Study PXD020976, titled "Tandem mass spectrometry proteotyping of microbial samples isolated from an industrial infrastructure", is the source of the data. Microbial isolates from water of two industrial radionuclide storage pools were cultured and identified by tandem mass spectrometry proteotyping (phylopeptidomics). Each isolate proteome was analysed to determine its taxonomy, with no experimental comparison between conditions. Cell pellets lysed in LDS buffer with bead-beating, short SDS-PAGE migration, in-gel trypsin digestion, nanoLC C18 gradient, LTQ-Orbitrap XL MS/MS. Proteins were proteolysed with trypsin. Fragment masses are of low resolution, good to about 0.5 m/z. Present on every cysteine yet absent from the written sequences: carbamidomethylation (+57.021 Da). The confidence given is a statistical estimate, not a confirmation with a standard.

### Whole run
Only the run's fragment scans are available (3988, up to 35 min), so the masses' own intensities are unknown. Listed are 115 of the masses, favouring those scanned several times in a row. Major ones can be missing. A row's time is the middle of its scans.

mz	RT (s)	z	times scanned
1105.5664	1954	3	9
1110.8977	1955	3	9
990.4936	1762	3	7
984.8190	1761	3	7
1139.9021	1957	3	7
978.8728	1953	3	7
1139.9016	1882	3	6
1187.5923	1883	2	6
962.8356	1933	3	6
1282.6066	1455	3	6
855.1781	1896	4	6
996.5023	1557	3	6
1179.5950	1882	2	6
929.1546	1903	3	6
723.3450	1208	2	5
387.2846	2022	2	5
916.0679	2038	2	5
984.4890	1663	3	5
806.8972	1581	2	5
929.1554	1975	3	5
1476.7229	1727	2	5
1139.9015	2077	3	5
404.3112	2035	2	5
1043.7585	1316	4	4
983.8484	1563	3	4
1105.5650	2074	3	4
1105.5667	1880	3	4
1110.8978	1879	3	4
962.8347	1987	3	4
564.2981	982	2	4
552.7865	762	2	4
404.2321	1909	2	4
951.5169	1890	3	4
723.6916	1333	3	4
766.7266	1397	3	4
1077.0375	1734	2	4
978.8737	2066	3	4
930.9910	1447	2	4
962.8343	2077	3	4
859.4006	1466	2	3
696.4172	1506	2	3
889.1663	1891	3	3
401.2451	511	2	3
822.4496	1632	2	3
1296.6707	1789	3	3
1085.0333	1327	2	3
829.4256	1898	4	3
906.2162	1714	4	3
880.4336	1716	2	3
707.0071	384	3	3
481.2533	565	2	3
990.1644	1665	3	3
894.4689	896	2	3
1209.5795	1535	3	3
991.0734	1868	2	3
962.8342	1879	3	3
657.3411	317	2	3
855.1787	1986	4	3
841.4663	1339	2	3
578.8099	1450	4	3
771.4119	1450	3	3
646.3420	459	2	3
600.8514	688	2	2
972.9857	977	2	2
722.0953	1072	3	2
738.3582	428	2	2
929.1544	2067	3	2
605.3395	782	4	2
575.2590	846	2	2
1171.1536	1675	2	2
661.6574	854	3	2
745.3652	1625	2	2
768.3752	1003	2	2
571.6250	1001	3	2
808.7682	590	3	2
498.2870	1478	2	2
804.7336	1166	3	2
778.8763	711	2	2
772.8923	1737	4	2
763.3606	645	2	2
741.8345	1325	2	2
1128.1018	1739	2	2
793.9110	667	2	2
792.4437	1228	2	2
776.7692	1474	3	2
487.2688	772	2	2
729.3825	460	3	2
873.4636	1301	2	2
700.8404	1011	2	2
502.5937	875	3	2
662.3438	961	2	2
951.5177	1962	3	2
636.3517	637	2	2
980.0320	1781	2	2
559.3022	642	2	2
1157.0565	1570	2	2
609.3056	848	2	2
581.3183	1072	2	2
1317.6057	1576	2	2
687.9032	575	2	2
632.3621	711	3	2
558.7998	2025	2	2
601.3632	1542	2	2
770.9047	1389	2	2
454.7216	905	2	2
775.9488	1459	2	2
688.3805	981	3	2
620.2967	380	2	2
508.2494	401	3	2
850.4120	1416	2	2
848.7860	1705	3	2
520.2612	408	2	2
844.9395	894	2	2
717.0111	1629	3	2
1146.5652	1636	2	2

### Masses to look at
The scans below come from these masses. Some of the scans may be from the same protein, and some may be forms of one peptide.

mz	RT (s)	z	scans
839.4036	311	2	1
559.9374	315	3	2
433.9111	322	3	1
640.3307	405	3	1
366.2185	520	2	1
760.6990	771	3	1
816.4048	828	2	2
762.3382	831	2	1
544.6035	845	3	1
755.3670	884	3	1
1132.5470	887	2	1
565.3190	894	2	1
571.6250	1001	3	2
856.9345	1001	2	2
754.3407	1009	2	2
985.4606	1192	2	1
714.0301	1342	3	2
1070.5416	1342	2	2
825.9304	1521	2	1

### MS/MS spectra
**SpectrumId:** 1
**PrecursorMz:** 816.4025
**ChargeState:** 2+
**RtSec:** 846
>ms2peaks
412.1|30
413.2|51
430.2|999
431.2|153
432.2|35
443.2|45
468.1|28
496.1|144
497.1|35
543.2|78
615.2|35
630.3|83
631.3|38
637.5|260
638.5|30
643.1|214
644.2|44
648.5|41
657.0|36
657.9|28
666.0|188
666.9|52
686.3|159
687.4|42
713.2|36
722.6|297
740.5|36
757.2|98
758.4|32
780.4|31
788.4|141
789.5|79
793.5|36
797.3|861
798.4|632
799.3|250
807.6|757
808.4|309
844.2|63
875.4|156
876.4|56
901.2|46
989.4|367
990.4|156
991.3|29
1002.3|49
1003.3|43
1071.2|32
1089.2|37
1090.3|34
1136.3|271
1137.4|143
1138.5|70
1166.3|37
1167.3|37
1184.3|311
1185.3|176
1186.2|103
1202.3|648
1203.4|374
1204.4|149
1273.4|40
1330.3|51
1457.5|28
Labelled peaks:
430.2 y4
543.2 y5 +I
630.3 y6 +S
788.4 y8 +GT
875.4 y9 +S
989.4 y10 +N
1136.3 y11 +F
1273.4 y12 +H
637.5 y12²⁺
666.0 y13²⁺ +G
722.6 y14²⁺ +L
496.1 b5
643.1 b6 +F
757.2 b7 +N
844.2 b8 +S
901.2 b9 +G
1002.3 b10 +T
1089.2 b11 +S
1202.3 b12 +I
1457.5 b15 +PAS
412.1 y4-H2O
413.2 y4-NH3
468.1 a5
615.2 a6
807.6 precursor-H2O²⁺
431.2 y4 13C
497.1 b5 13C
631.3 y6 13C
644.2 b6 13C
789.5 y8 13C
876.4 y9 13C
990.4 y10 13C
1137.4 y11 13C
1203.4 b12 13C
Leading candidate: GMLGHFNSGTSIPASR (prob. 99%)
Source protein: ABC transporter substrate-binding protein (GJQ57_18930, A0A7X2HQC3, Ralstonia pickettii)

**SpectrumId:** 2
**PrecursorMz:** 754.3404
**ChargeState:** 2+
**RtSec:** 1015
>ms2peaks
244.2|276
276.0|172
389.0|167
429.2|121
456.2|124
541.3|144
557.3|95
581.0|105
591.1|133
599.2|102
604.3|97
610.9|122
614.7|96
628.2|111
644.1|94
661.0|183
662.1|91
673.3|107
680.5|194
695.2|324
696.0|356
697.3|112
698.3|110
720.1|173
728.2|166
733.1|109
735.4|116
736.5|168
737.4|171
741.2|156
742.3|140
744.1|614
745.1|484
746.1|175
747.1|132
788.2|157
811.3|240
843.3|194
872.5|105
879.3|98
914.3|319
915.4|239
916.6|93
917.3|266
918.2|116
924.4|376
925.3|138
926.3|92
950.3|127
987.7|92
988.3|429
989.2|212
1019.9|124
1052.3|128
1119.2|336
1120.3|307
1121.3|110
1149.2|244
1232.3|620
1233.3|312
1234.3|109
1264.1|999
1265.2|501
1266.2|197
Labelled peaks:
244.2 y2 +PK
673.3 y6
788.2 y7 +D
917.3 y8 +E
988.3 y9 +A
1119.2 y10 +M
1232.3 y11 +L
276.0 b2 +FQ
389.0 b3 +L
591.1 b5 +MA
720.1 b6 +E
950.3 b8 +DD
1149.2 b10 +QA
1264.1 b11 +D
918.2 y8 13C
989.2 y9 13C
1233.3 y11 13C
1265.2 b11 13C
Leading candidate: FQLMAEDDQADPK (prob. 99%)
Source protein: ABC transporter substrate-binding protein (GJQ57_18930, A0A7X2HQC3, Ralstonia pickettii)

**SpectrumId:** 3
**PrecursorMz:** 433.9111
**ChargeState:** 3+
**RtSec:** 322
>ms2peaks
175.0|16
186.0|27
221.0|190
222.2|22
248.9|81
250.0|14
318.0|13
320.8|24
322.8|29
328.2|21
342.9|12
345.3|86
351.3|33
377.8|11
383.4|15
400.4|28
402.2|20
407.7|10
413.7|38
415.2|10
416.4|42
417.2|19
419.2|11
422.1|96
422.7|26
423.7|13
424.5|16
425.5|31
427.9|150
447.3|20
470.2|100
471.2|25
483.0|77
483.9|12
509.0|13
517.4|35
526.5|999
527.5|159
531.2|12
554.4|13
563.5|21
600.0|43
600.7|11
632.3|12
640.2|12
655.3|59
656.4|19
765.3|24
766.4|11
Labelled peaks:
765.3 y6
447.3 y7²⁺ +K
483.0 y8²⁺ +A
526.5 y9²⁺ +S
600.0 y10²⁺ +F
400.4 y10³⁺
248.9 b2 +TF
563.5 b10²⁺
345.3 y9-H2O³⁺
221.0 a2
427.9 precursor-H2O³⁺
766.4 y6 13C
Leading candidate: TFSAKPHEVKR (prob. 99%)
Source protein: Large ribosomal subunit protein uL13 (rplM, B2UFK1, Ralstonia pickettii)

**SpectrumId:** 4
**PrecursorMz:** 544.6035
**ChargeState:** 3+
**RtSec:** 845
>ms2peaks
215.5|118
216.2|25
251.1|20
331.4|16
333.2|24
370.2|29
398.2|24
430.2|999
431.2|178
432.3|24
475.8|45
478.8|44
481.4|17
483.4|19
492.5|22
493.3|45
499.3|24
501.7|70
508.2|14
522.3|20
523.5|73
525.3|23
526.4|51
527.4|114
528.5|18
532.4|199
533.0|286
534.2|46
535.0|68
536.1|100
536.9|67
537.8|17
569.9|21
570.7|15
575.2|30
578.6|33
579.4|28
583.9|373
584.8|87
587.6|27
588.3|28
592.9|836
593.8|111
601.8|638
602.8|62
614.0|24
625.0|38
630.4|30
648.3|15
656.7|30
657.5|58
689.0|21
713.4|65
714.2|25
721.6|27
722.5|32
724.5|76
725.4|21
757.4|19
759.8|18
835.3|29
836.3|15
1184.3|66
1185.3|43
The same neutral mass as scan 1, in a different charge state and at about the same time. The peaks in common include scan 1's b7, y4, y6 and y14²⁺.
Labelled peaks:
333.2 y3 +ASR
430.2 y4 +P
215.5 y4²⁺
630.4 y6 +SI
722.5 y14²⁺
757.4 b7
501.7 b10²⁺ +SGT
601.8 b12²⁺ +SI
525.3 y5-H2O
536.1 b11-H2O²⁺
592.9 b12-H2O²⁺
431.2 y4 13C
Leading candidate: GMLGHFNSGTSIPASR (prob. 90%)
Source protein: ABC transporter substrate-binding protein (GJQ57_18930, A0A7X2HQC3, Ralstonia pickettii)

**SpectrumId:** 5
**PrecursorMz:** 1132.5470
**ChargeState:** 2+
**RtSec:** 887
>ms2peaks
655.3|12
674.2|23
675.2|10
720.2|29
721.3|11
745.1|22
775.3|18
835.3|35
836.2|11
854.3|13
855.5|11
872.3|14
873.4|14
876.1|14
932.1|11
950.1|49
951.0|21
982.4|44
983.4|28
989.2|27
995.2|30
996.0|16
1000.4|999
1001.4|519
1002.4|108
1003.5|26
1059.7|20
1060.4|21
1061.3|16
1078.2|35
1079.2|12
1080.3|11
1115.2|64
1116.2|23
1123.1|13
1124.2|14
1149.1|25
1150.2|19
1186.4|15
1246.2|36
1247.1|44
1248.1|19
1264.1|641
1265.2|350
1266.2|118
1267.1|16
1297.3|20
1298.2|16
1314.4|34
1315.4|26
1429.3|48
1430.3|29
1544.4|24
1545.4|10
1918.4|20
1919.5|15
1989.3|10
Compared with scan 2, this peptide measures about 756.41 Da heavier. Shared peaks include that scan's b6, b8, b10 and b11. Moved by the same mass: that scan's y2 to 1000.4 (y10 here), y6 to 1429.3 (y14 here), y7 to 1544.4 (y15 here).
Labelled peaks:
674.2 y7
1000.4 y10 +PKT
1115.2 y11 +D
1314.4 y13 +QA
1429.3 y14 +D
1544.4 y15 +D
720.2 b6
835.3 b7 +D
950.1 b8 +D
1078.2 b9 +Q
1149.1 b10 +A
1264.1 b11 +D
745.1 b13²⁺ +PK
982.4 y10-H2O
1297.3 y13-NH3
1246.2 b11-H2O
1247.1 b11-NH3
675.2 y7 13C
721.3 b6 13C
836.2 b7 13C
951.0 b8 13C
1001.4 y10 13C
1079.2 b9 13C
1116.2 y11 13C
1150.2 b10 13C
1248.1 b11-NH3 13C
1265.2 b11 13C
1298.2 y13-NH3 13C
1315.4 y13 13C
1430.3 y14 13C
1545.4 y15 13C
Leading candidate: FQLMAEDDQADPKTGTAVAQK (prob. 99%)
Source protein: ABC transporter substrate-binding protein (GJQ57_18930, A0A7X2HQC3, Ralstonia pickettii)

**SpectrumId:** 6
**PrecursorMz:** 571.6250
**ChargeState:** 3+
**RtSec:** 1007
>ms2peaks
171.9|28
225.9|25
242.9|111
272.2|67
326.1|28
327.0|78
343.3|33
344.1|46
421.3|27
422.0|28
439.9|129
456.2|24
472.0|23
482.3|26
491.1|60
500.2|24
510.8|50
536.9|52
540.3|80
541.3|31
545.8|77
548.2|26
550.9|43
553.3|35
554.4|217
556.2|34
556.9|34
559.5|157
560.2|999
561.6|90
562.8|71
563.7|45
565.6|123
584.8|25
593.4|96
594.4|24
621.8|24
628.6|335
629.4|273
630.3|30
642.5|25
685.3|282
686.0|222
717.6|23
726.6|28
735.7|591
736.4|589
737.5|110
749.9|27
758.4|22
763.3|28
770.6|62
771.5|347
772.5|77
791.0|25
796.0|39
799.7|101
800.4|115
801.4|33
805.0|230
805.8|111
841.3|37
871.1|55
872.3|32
Labelled peaks:
482.3 y4
553.3 y5 +A
536.9 y9²⁺
593.4 y10²⁺ +I
628.6 y11²⁺ +A
685.3 y12²⁺ +L
771.5 y14²⁺ +AT
799.7 y15²⁺ +G
242.9 b3 +NGA
344.1 b4 +T
735.7 b14²⁺ or y13²⁺
565.6 precursor-H2O³⁺
Leading candidate: NGATLAIEEFNATHPK (prob. 99%)
Source protein: ABC transporter substrate-binding protein (GJQ57_18930, A0A7X2HQC3, Ralstonia pickettii)

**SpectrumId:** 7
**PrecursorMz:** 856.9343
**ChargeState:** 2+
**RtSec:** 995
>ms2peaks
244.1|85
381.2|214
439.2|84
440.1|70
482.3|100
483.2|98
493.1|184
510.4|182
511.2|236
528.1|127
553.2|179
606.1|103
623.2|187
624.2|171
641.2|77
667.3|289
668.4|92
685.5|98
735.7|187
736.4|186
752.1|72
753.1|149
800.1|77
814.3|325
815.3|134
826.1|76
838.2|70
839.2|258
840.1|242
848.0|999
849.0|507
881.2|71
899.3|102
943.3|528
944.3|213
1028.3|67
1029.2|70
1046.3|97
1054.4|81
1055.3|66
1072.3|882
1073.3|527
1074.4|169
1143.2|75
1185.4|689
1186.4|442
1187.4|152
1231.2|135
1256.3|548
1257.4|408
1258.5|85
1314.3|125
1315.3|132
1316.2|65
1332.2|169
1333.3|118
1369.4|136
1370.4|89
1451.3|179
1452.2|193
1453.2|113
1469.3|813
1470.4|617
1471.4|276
The same neutral mass as scan 6, at another charge and at about the same time. Shared peaks include that scan's y4, y5, y12²⁺ and y15²⁺.
Labelled peaks:
244.1 y2 +PK
381.2 y3 +H
482.3 y4 +T
553.2 y5 +A
667.3 y6 +N
814.3 y7 +F
943.3 y8 +E
1072.3 y9 +E
1185.4 y10 +I
1256.3 y11 +A
1369.4 y12 +L
685.5 y12²⁺
800.1 y15²⁺ +GAT
528.1 b6
641.2 b7 +I
899.3 b9 +EE
1046.3 b10 +F
1231.2 b12 +NA
1469.3 b14 +TH
1054.4 y9-H2O
439.2 b5-H2O
511.2 b6-NH3
623.2 b7-H2O
752.1 b8-H2O
753.1 b8-NH3
881.2 b9-H2O
1028.3 b10-H2O
1029.2 b10-NH3
1143.2 b11-NH3
735.7 y13²⁺ or b14²⁺
848.0 precursor-H2O²⁺
668.4 y6 13C
815.3 y7 13C
944.3 y8 13C
1073.3 y9 13C
1186.4 y10 13C
1257.4 y11 13C
1370.4 y12 13C
1470.4 b14 13C
Leading candidate: NGATLAIEEFNATHPK (prob. 99%)
Source protein: ABC transporter substrate-binding protein (GJQ57_18930, A0A7X2HQC3, Ralstonia pickettii)

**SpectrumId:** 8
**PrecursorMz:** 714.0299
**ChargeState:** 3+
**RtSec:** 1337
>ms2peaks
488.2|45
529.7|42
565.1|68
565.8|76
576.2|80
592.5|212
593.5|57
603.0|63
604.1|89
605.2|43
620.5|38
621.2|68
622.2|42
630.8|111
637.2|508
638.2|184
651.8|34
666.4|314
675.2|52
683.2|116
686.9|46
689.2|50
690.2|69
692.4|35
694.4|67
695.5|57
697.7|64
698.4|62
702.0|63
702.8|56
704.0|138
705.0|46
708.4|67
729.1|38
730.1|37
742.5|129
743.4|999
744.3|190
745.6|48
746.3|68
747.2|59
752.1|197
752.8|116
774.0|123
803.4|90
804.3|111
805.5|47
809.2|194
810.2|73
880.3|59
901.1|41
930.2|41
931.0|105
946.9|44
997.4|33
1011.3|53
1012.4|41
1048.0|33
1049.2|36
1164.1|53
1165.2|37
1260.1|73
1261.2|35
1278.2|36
Labelled peaks:
637.2 y5
809.2 y7 +TA
880.3 y8 +A
1011.3 y9 +M
576.2 b5
746.3 b7 +GI
630.8 b12²⁺
666.4 b13²⁺ +A
752.1 b15²⁺ +TA
774.0 y15-H2O²⁺
743.4 b15-H2O²⁺
931.0 y18-NH3²⁺ or y18-H2O²⁺
638.2 y5 13C
810.2 y7 13C
1012.4 y9 13C
Leading candidate: VYNQAGIAQIAMATAPEYTK (prob. 90%)
Source protein: ABC transporter substrate-binding protein (GJQ57_18930, A0A7X2HQC3, Ralstonia pickettii)

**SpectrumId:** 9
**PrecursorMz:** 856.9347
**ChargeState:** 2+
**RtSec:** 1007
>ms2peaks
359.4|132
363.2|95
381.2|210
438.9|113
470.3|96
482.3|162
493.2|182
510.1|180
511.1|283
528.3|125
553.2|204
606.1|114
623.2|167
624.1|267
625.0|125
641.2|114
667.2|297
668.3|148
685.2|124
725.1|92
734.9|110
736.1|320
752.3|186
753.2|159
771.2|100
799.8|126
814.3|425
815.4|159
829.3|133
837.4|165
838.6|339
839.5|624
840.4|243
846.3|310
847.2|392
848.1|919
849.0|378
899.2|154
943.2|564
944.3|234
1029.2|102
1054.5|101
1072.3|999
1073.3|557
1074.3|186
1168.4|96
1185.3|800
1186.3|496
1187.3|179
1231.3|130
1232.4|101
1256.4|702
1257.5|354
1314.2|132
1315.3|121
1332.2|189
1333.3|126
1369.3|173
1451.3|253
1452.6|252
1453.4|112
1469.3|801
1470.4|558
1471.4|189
The same precursor as scan 7 and at about the same time. Recurring here: scan 7's y7, y8, y9, y10, y11, y12, y12²⁺ and y15²⁺.
Labelled peaks:
381.2 y3 +HPK
482.3 y4 +T
553.2 y5 +A
667.2 y6 +N
814.3 y7 +F
943.2 y8 +E
1072.3 y9 +E
1185.3 y10 +I
1256.4 y11 +A
1369.3 y12 +L
685.2 y12²⁺
736.1 y13²⁺ +T
771.2 y14²⁺ +A
799.8 y15²⁺ +G
641.2 b7
899.2 b9 +EE
1231.3 b12 +FNA
1332.2 b13 +T
1469.3 b14 +H
1168.4 y10-NH3
438.9 b5-H2O
510.1 b6-H2O
511.1 b6-NH3
623.2 b7-H2O
624.1 b7-NH3
752.3 b8-H2O
1029.2 b10-NH3
848.1 precursor-H2O²⁺
625.0 b7-NH3 13C
668.3 y6 13C
815.4 y7 13C
944.3 y8 13C
1073.3 y9 13C
1186.3 y10 13C
1232.4 b12 13C
1257.5 y11 13C
1333.3 b13 13C
Leading candidate: NGATLAIEEFNATHPK (prob. 99%)
Source protein: ABC transporter substrate-binding protein (GJQ57_18930, A0A7X2HQC3, Ralstonia pickettii)

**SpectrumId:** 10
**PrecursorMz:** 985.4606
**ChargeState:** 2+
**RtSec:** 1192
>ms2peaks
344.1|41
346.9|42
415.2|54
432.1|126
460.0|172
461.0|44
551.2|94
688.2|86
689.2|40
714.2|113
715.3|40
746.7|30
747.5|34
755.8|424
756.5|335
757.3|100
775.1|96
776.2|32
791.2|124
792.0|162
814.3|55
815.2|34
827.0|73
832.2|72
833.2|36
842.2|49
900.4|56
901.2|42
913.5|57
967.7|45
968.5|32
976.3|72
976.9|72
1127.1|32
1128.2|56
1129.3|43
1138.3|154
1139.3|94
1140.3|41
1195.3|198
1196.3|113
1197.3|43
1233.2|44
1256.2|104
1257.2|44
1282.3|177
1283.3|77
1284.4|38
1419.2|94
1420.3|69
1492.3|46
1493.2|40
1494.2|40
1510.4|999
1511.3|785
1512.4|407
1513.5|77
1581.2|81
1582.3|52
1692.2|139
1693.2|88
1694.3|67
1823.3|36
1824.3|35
Labelled peaks:
551.2 y5
714.2 y6 +Y
842.2 y7 +Q
1138.3 y10 +PQA
1195.3 y11 +G
1282.3 y12 +S
1510.4 y14 +PM
755.8 y14²⁺
1581.2 y15 +A
791.2 y15²⁺
900.4 y17²⁺ +FA
460.0 b5
688.2 b7 +PM
775.1 b8 +S
832.2 b9 +G
1128.2 b12 +PQA
1256.2 b13 +Q
1419.2 b14 +Y
1492.3 y14-H2O
814.3 b9-H2O
432.1 a5
976.3 precursor-H2O²⁺
461.0 b5 13C
689.2 b7 13C
715.3 y6 13C
776.2 b8 13C
815.2 b9-H2O 13C
833.2 b9 13C
1129.3 b12 13C
1139.3 y10 13C
1196.3 y11 13C
1257.2 b13 13C
1283.3 y12 13C
1420.3 b14 13C
1493.2 y14-H2O 13C
1511.3 y14 13C
1582.3 y15 13C
Leading candidate: LGFAAPMSGPQAQYGTDMK (prob. 99%)
Source protein: ABC transporter substrate-binding protein (GJQ57_18930, A0A7X2HQC3, Ralstonia pickettii)

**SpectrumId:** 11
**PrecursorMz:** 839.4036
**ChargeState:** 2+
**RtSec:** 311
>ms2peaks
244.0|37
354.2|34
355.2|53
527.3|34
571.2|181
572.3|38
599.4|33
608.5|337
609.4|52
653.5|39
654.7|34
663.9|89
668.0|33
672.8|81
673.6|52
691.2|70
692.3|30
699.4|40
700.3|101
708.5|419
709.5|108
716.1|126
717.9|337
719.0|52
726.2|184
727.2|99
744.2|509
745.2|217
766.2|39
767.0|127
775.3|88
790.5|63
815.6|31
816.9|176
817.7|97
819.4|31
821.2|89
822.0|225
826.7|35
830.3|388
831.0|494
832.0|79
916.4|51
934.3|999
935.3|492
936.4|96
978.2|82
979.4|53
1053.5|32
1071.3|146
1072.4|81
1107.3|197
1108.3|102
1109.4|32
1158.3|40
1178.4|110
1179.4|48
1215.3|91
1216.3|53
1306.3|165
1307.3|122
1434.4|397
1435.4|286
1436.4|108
Labelled peaks:
244.0 y2 +PK
571.2 y5 +AQQ
700.3 y6 +E
934.3 y8 +PH
1071.3 y9 +H
1158.3 y10 +S
1215.3 y11 +G
608.5 y11²⁺
672.8 y12²⁺ +E
708.5 y13²⁺ +A
744.2 b7
978.2 b9 +PH
1107.3 b10 +E
1178.4 b11 +A
1306.3 b12 +Q
1434.4 b13 +Q
717.9 b13²⁺
766.2 b14²⁺ +P
916.4 y8-H2O
1053.5 y9-H2O
527.3 y9-H2O²⁺
663.9 y12-H2O²⁺
726.2 b7-H2O
716.1 a7
830.3 precursor-H2O²⁺
572.3 y5 13C
727.2 b7-H2O 13C
745.2 b7 13C
935.3 y8 13C
979.4 b9 13C
1072.4 y9 13C
1108.3 b10 13C
1179.4 b11 13C
1216.3 y11 13C
1307.3 b12 13C
1435.4 b13 13C
Leading candidate: VYAEGSHPHEAQQPK (prob. 99%)
Source protein: Large ribosomal subunit protein uL13 (rplM, B2UFK1, Ralstonia pickettii)

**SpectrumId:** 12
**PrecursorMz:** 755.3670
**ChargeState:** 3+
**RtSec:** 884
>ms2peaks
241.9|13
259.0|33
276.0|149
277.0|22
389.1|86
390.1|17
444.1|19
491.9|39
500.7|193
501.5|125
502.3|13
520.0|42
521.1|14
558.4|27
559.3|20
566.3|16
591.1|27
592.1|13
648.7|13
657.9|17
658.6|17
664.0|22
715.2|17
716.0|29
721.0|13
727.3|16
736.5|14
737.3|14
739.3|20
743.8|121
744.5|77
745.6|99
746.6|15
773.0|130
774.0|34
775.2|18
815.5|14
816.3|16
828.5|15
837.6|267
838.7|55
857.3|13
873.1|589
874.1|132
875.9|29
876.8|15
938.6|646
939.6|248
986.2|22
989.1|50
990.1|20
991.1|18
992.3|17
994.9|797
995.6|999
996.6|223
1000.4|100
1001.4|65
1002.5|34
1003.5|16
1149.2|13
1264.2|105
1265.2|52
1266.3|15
Relative to scan 2, this peptide measures about 756.41 Da heavier. Recurring here: scan 2's b2, b3 and b5. Shifted by that mass: scan 2's y2 to 1000.4 (y10 here).
Labelled peaks:
1000.4 y10
500.7 y10²⁺
773.0 y15²⁺
837.6 y16²⁺ +E
873.1 y17²⁺ +A
938.6 y18²⁺ +M
994.9 y19²⁺ +L
276.0 b2 +FQ
389.1 b3 +L
520.0 b4 +M
591.1 b5 +A
745.6 b13²⁺
995.6 b19²⁺
390.1 b3 13C
521.1 b4 13C
592.1 b5 13C
1001.4 y10 13C
Leading candidate: FQLMAEDDQADPKTGTAVAQK (prob. 99%)
Source protein: ABC transporter substrate-binding protein (GJQ57_18930, A0A7X2HQC3, Ralstonia pickettii)

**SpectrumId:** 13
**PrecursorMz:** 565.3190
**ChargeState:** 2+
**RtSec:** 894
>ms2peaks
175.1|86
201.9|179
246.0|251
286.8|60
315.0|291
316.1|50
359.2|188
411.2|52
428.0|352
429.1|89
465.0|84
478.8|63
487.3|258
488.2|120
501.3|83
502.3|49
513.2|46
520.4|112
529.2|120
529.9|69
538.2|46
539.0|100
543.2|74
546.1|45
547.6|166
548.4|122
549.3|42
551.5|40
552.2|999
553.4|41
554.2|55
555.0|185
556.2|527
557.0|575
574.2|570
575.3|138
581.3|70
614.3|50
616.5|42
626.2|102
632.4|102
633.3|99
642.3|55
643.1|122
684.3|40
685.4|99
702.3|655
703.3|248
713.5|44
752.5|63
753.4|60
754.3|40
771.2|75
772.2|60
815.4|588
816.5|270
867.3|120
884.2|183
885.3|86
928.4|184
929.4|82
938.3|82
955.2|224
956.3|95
Labelled peaks:
175.1 y1 +R
246.0 y2 +A
359.2 y3 +L
487.3 y4 +Q
574.2 y5 +S
702.3 y6 +Q
815.4 y7 +L
928.4 y8 +I
465.0 y8²⁺
201.9 b2 +SN
315.0 b3 +I
428.0 b4 +L
643.1 b6 +QS
771.2 b7 +Q
884.2 b8 +L
955.2 b9 +A
684.3 y6-H2O
411.2 b4-NH3
538.2 b5-H2O
539.0 b5-NH3
626.2 b6-NH3
867.3 b8-NH3
938.3 b9-NH3
557.0 precursor-NH3²⁺
429.1 b4 13C
575.3 y5 13C
703.3 y6 13C
816.5 y7 13C
885.3 b8 13C
929.4 y8 13C
956.3 b9 13C
Leading candidate: SNILQSQLAR (prob. 99%)
Source protein: Xylose transport system permease protein XylH (C0Q88_11175, A0A2N4TS31, Ralstonia pickettii)

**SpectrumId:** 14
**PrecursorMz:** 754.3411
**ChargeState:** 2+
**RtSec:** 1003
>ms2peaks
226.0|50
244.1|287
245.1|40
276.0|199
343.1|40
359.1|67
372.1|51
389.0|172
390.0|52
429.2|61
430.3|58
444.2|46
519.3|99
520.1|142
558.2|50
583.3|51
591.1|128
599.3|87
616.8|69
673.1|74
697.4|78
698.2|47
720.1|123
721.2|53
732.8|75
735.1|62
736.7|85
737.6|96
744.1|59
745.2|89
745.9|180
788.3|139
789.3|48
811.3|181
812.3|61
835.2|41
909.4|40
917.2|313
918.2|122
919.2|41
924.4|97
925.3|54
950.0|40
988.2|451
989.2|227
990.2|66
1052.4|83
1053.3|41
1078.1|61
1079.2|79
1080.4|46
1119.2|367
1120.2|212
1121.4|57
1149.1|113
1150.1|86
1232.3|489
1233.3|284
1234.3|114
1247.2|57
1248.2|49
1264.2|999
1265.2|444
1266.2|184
Same precursor as scan 2 and at about the same time. The peaks in common include that scan's b11, y2, y6, y7, y8, y9, y10 and y11.
Labelled peaks:
244.1 y2 +PK
359.1 y3 +D
558.2 y5 +QA
673.1 y6 +D
788.3 y7 +D
917.2 y8 +E
988.2 y9 +A
1119.2 y10 +M
1232.3 y11 +L
276.0 b2 +FQ
389.0 b3 +L
520.1 b4 +M
591.1 b5 +A
720.1 b6 +E
835.2 b7 +D
1149.1 b10 +DQA
1264.2 b11 +D
226.0 y2-H2O
372.1 b3-NH3
745.2 precursor-H2O²⁺
745.9 precursor-NH3²⁺
390.0 b3 13C
721.2 b6 13C
789.3 y7 13C
918.2 y8 13C
989.2 y9 13C
1120.2 y10 13C
1150.1 b10 13C
1233.3 y11 13C
1265.2 b11 13C
Leading candidate: FQLMAEDDQADPK (prob. 99%)
Source protein: ABC transporter substrate-binding protein (GJQ57_18930, A0A7X2HQC3, Ralstonia pickettii)

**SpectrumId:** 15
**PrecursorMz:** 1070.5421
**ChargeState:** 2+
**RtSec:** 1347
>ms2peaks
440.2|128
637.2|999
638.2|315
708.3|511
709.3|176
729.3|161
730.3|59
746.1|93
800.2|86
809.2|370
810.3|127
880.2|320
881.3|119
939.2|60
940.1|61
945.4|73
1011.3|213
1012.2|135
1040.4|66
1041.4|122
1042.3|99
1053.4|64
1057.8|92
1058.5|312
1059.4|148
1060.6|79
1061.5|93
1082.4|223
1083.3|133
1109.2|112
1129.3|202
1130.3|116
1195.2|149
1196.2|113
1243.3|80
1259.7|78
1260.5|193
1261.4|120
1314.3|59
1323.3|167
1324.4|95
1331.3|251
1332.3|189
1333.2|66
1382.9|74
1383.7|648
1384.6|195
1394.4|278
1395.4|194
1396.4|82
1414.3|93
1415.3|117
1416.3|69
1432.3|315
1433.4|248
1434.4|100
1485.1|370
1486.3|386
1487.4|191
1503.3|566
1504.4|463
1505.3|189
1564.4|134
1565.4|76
The same neutral mass as scan 8, in a different charge state and at about the same time. Shared peaks include scan 8's b7, y5, y7, y8 and y9.
Labelled peaks:
637.2 y5
708.3 y6 +A
809.2 y7 +T
880.2 y8 +A
1011.3 y9 +M
1082.4 y10 +A
1323.3 y12 +QI
1394.4 y13 +A
939.2 y18²⁺
746.1 b7
945.4 b9 +AQ
1058.5 b10 +I
1129.3 b11 +A
1260.5 b12 +M
1331.3 b13 +A
1432.3 b14 +T
1503.3 b15 +A
729.3 b7-NH3
800.2 b8-NH3
1040.4 b10-H2O
1041.4 b10-NH3
1243.3 b12-NH3
1061.5 precursor-H2O²⁺
638.2 y5 13C
709.3 y6 13C
730.3 b7-NH3 13C
810.3 y7 13C
881.3 y8 13C
1012.2 y9 13C
1042.3 b10-NH3 13C
1059.4 b10 13C
1083.3 y10 13C
1130.3 b11 13C
1261.4 b12 13C
1324.4 y12 13C
1332.3 b13 13C
1395.4 y13 13C
1433.4 b14 13C
1504.4 b15 13C
Leading candidate: VYNQAGIAQIAMATAPEYTK (prob. 99%)
Source protein: ABC transporter substrate-binding protein (GJQ57_18930, A0A7X2HQC3, Ralstonia pickettii)

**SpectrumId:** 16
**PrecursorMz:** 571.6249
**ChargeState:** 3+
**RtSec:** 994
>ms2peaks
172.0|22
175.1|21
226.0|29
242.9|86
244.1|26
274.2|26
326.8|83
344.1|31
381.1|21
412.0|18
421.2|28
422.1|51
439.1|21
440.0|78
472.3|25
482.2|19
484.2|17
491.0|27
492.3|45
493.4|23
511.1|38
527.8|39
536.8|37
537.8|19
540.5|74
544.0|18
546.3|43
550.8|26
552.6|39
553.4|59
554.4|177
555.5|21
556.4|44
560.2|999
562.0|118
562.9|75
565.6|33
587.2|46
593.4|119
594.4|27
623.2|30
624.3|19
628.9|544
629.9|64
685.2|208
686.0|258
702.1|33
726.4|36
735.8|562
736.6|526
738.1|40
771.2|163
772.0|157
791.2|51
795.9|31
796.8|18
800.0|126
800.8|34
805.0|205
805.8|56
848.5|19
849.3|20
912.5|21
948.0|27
The same precursor as scan 6 and at about the same time. Recurring here: that scan's b4, y5, y9²⁺, y10²⁺, y11²⁺, y12²⁺, y14²⁺ and y15²⁺.
Labelled peaks:
381.1 y3 +HPK
553.4 y5 +AT
472.3 y8²⁺ +EFN
536.8 y9²⁺ +E
593.4 y10²⁺ +I
628.9 y11²⁺ +A
685.2 y12²⁺ +L
771.2 y14²⁺ +AT
800.0 y15²⁺ +G
172.0 b2 +NG
242.9 b3 +A
344.1 b4 +T
735.8 y13²⁺ or b14²⁺
Leading candidate: NGATLAIEEFNATHPK (prob. 99%)
Source protein: ABC transporter substrate-binding protein (GJQ57_18930, A0A7X2HQC3, Ralstonia pickettii)

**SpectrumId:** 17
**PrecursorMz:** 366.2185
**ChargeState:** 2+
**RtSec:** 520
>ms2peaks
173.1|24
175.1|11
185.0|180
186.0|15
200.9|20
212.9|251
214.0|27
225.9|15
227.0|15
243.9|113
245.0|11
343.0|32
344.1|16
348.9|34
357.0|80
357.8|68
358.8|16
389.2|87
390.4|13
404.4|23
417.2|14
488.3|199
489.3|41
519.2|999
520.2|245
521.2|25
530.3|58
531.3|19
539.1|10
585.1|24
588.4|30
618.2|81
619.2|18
Labelled peaks:
519.2 y5
618.2 y6 +V
212.9 b2 +LV
585.1 b6
185.0 a2
357.0 precursor-H2O²⁺
520.2 y5 13C
619.2 y6 13C
Leading candidate: LVDSGIK (prob. 60%)
Source protein: ABC transporter substrate-binding protein (GJQ57_18930, A0A7X2HQC3, Ralstonia pickettii), if the peptide is right

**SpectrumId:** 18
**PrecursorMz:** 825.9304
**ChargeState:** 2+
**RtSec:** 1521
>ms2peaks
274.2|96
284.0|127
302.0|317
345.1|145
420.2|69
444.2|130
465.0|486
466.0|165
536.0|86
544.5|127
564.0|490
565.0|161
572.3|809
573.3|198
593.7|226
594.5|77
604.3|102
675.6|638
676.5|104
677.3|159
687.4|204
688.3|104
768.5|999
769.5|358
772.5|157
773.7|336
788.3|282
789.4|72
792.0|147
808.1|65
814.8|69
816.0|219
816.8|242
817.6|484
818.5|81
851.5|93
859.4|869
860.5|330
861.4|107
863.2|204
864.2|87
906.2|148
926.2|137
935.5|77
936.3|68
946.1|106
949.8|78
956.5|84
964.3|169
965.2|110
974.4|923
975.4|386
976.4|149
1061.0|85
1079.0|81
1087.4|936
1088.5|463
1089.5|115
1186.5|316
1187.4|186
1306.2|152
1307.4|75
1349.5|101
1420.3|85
Labelled peaks:
345.1 y3 +LGR
444.2 y4 +V
572.3 y5 +K
687.4 y6 +D
788.3 y7 +T
859.4 y8 +A
974.4 y9 +D
1087.4 y10 +I
544.5 y10²⁺
1186.5 y11 +V
593.7 y11²⁺
1349.5 y12 +Y
675.6 y12²⁺
768.5 y13²⁺ +W
302.0 b2 +DW
465.0 b3 +Y
564.0 b4 +V
677.3 b5 +I
792.0 b6 +D
863.2 b7 +A
964.3 b8 +T
604.3 b10²⁺ +DK
284.0 b2-H2O
274.2 a2
536.0 a4
816.8 precursor-H2O²⁺
466.0 b3 13C
565.0 b4 13C
573.3 y5 13C
688.3 y6 13C
789.4 y7 13C
860.5 y8 13C
864.2 b7 13C
965.2 b8 13C
975.4 y9 13C
1088.5 y10 13C
1187.4 y11 13C
Leading candidate: DWYVIDATDKVLGR (prob. 99%)
Source protein: Large ribosomal subunit protein uL13 (rplM, B2UFK1, Ralstonia pickettii)

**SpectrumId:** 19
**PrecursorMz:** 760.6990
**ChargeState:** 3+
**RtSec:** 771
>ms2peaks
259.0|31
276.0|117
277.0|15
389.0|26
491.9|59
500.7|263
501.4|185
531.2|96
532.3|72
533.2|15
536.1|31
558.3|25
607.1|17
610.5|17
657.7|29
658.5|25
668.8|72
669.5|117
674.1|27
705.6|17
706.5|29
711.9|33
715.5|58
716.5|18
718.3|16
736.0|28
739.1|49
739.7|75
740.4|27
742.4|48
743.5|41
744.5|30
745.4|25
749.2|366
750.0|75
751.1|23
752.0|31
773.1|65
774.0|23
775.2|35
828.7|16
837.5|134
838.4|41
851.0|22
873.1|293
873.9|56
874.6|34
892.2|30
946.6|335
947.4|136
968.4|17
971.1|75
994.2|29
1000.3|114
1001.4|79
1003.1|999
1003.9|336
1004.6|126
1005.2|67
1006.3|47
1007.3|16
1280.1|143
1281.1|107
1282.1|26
Compared with scan 5, this peptide measures about 16.00 Da heavier. The peaks in common include scan 5's y7 and y10. Moved by the same mass: that scan's b6 to 736.0, b7 to 851.0, b11 to 1280.1.
Labelled peaks:
674.1 y7
775.2 y8 +T
1000.3 y10 +PK
500.7 y10²⁺
558.3 y11²⁺ +D
657.7 y13²⁺ +QA
837.5 y16²⁺ +EDD
873.1 y17²⁺ +A
946.6 y18²⁺ +M[+15.9949]
276.0 b2 +FQ
389.0 b3 +L
536.1 b4 +M[+15.9949]
607.1 b5 +A
736.0 b6 +E
851.0 b7 +D
1280.1 b11
1003.1 y19²⁺ or b19²⁺
1001.4 y10 13C
1281.1 b11 13C
Leading candidate: FQLM[+15.9949]AEDDQADPKTGTAVAQK (prob. 99%)
Source protein: ABC transporter substrate-binding protein (GJQ57_18930, A0A7X2HQC3, Ralstonia pickettii)

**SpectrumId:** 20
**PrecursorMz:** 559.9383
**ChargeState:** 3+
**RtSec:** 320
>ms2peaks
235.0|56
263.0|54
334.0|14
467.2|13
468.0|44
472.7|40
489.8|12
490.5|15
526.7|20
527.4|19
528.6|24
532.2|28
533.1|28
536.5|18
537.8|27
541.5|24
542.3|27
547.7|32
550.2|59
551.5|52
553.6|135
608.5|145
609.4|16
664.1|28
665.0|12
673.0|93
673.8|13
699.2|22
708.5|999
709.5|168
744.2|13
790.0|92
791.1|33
Same neutral mass as scan 11, in a different charge state and at about the same time. The peaks in common include scan 11's y11²⁺, y12²⁺ and y13²⁺.
Labelled peaks:
468.0 y8²⁺
608.5 y11²⁺ +GSH
673.0 y12²⁺ +E
708.5 y13²⁺ +A
472.7 y13³⁺
790.0 y14²⁺ +Y
263.0 b2 +VY
235.0 a2
Leading candidate: VYAEGSHPHEAQQPK (prob. 99%)
Source protein: Large ribosomal subunit protein uL13 (rplM, B2UFK1, Ralstonia pickettii)

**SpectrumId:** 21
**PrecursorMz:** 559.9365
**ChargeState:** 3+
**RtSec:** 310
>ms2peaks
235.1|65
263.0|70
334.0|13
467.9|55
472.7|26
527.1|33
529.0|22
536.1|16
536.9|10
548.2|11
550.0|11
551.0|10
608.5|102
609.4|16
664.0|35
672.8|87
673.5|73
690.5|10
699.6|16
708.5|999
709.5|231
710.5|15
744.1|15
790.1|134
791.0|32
Same neutral mass as scan 11, at another charge and at about the same time. The peaks in common include that scan's y11²⁺, y12²⁺ and y13²⁺.
Labelled peaks:
467.9 y8²⁺
608.5 y11²⁺ +GSH
672.8 y12²⁺ +E
708.5 y13²⁺ +A
790.1 y14²⁺ +Y
263.0 b2 +VY
235.1 a2
Leading candidate: VYAEGSHPHEAQQPK (prob. 90%)
Source protein: Large ribosomal subunit protein uL13 (rplM, B2UFK1, Ralstonia pickettii)

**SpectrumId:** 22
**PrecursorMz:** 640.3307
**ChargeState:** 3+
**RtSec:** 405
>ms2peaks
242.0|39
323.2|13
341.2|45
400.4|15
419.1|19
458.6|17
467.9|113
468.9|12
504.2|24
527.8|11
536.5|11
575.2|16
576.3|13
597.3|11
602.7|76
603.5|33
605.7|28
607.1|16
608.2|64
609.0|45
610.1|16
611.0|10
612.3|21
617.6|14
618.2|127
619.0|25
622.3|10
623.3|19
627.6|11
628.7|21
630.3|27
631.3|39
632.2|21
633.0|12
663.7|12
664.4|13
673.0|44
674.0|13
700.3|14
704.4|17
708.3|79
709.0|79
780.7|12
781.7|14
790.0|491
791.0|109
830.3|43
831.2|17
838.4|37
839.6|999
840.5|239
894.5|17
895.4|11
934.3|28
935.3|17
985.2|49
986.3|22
Relative to scan 20, this peptide measures about 241.18 Da heavier. Shared peaks include that scan's y8²⁺, y11²⁺, y12²⁺, y13²⁺ and y14²⁺. Shifted by that mass: that scan's b2 to 504.2 (b4 here).
Labelled peaks:
934.3 y8
467.9 y8²⁺
608.2 y11²⁺ +GSH
673.0 y12²⁺ +E
708.3 y13²⁺ +A
790.0 y14²⁺ +Y
839.6 y15²⁺ +V
602.7 y16³⁺ +K
242.0 b2 +LK
341.2 b3 +V
504.2 b4 +Y
985.2 b9
838.4 b15²⁺
935.3 y8 13C
986.3 b9 13C
Leading candidate: LKVYAEGSHPHEAQQPK (prob. 99%)
Source protein: Large ribosomal subunit protein uL13 (rplM, B2UFK1, Ralstonia pickettii)

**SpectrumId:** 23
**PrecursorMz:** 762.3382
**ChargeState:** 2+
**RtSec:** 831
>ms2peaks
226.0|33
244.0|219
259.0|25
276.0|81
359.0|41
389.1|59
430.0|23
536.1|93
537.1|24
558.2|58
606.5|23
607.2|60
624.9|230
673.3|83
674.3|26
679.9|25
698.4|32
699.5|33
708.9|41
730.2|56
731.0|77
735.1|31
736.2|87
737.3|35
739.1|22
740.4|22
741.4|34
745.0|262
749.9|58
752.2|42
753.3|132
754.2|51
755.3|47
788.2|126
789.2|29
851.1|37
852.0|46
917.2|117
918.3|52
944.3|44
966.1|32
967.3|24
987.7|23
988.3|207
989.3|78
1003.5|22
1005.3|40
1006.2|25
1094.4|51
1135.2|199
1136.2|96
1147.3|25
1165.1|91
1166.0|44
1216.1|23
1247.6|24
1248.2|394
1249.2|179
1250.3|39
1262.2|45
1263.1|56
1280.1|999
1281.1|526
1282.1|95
Against scan 14, the neutral mass is about 15.99 Da heavier. Shared peaks include scan 14's b3, y2, y3, y5, y6, y7, y8 and y9. Moved by the same mass: scan 14's b4 to 536.1, b5 to 607.2, b6 to 736.2, b7 to 851.1, y10 to 1135.2.
Labelled peaks:
244.0 y2 +PK
359.0 y3 +D
430.0 y4 +A
558.2 y5 +Q
673.3 y6 +D
788.2 y7 +D
917.2 y8 +E
988.3 y9 +A
1135.2 y10 +M[+15.9949]
1248.2 y11 +L
624.9 y11²⁺
276.0 b2 +FQ
389.1 b3 +L
536.1 b4 +M[+15.9949]
607.2 b5 +A
736.2 b6 +E
851.1 b7 +D
1094.4 b9 +DQ
226.0 y2-H2O
259.0 b2-NH3
1147.3 b10-H2O
753.3 precursor-H2O²⁺
537.1 b4 13C
674.3 y6 13C
737.3 b6 13C
789.2 y7 13C
918.3 y8 13C
989.3 y9 13C
1136.2 y10 13C
1249.2 y11 13C
Leading candidate: FQLM[+15.9949]AEDDQADPK (prob. 99%)
Source protein: ABC transporter substrate-binding protein (GJQ57_18930, A0A7X2HQC3, Ralstonia pickettii)

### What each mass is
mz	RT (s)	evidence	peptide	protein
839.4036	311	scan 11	VYAEGSHPHEAQQPK	rplM
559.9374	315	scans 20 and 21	VYAEGSHPHEAQQPK	rplM
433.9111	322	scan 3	TFSAKPHEVKR	rplM
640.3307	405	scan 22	LKVYAEGSHPHEAQQPK	rplM
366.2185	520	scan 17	LVDSGIK (uncertain)	ABC transporter substrate-binding protein (A0A7X2HQC3), if the peptide is right
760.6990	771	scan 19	FQLM[+15.9949]AEDDQADPKTGTAVAQK	ABC transporter substrate-binding protein (A0A7X2HQC3)
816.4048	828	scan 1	GMLGHFNSGTSIPASR	ABC transporter substrate-binding protein (A0A7X2HQC3)
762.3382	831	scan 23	FQLM[+15.9949]AEDDQADPK	ABC transporter substrate-binding protein (A0A7X2HQC3)
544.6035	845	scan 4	GMLGHFNSGTSIPASR	ABC transporter substrate-binding protein (A0A7X2HQC3)
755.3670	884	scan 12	FQLMAEDDQADPKTGTAVAQK	ABC transporter substrate-binding protein (A0A7X2HQC3)
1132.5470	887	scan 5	FQLMAEDDQADPKTGTAVAQK	ABC transporter substrate-binding protein (A0A7X2HQC3)
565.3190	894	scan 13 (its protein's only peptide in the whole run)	SNILQSQLAR	Xylose transport system permease protein XylH (A0A2N4TS31) (rests on one peptide)
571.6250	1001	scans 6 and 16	NGATLAIEEFNATHPK	ABC transporter substrate-binding protein (A0A7X2HQC3)
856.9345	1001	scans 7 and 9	NGATLAIEEFNATHPK	ABC transporter substrate-binding protein (A0A7X2HQC3)
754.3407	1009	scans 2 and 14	FQLMAEDDQADPK	ABC transporter substrate-binding protein (A0A7X2HQC3)
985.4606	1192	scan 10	LGFAAPMSGPQAQYGTDMK	ABC transporter substrate-binding protein (A0A7X2HQC3)
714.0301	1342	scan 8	VYNQAGIAQIAMATAPEYTK	ABC transporter substrate-binding protein (A0A7X2HQC3)
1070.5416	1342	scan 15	VYNQAGIAQIAMATAPEYTK	ABC transporter substrate-binding protein (A0A7X2HQC3)
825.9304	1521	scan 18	DWYVIDATDKVLGR	rplM

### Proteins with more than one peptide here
- Scans 1, 2, 4, 5, 6, 7, 8, 9, 10, 12, 14, 15, 16, 19 and 23: 6 peptides of ABC transporter substrate-binding protein (GJQ57_18930, A0A7X2HQC3, Ralstonia pickettii). These scans cover residues 31-65, 73-93 and 101-136 of its 381 residues. Scan 17 may belong here too.
- Scans 3, 11, 18, 20, 21 and 22: 4 peptides of Large ribosomal subunit protein uL13 (rplM, B2UFK1, Ralstonia pickettii). These scans cover residues 3-27 and 122-138 of its 142 residues.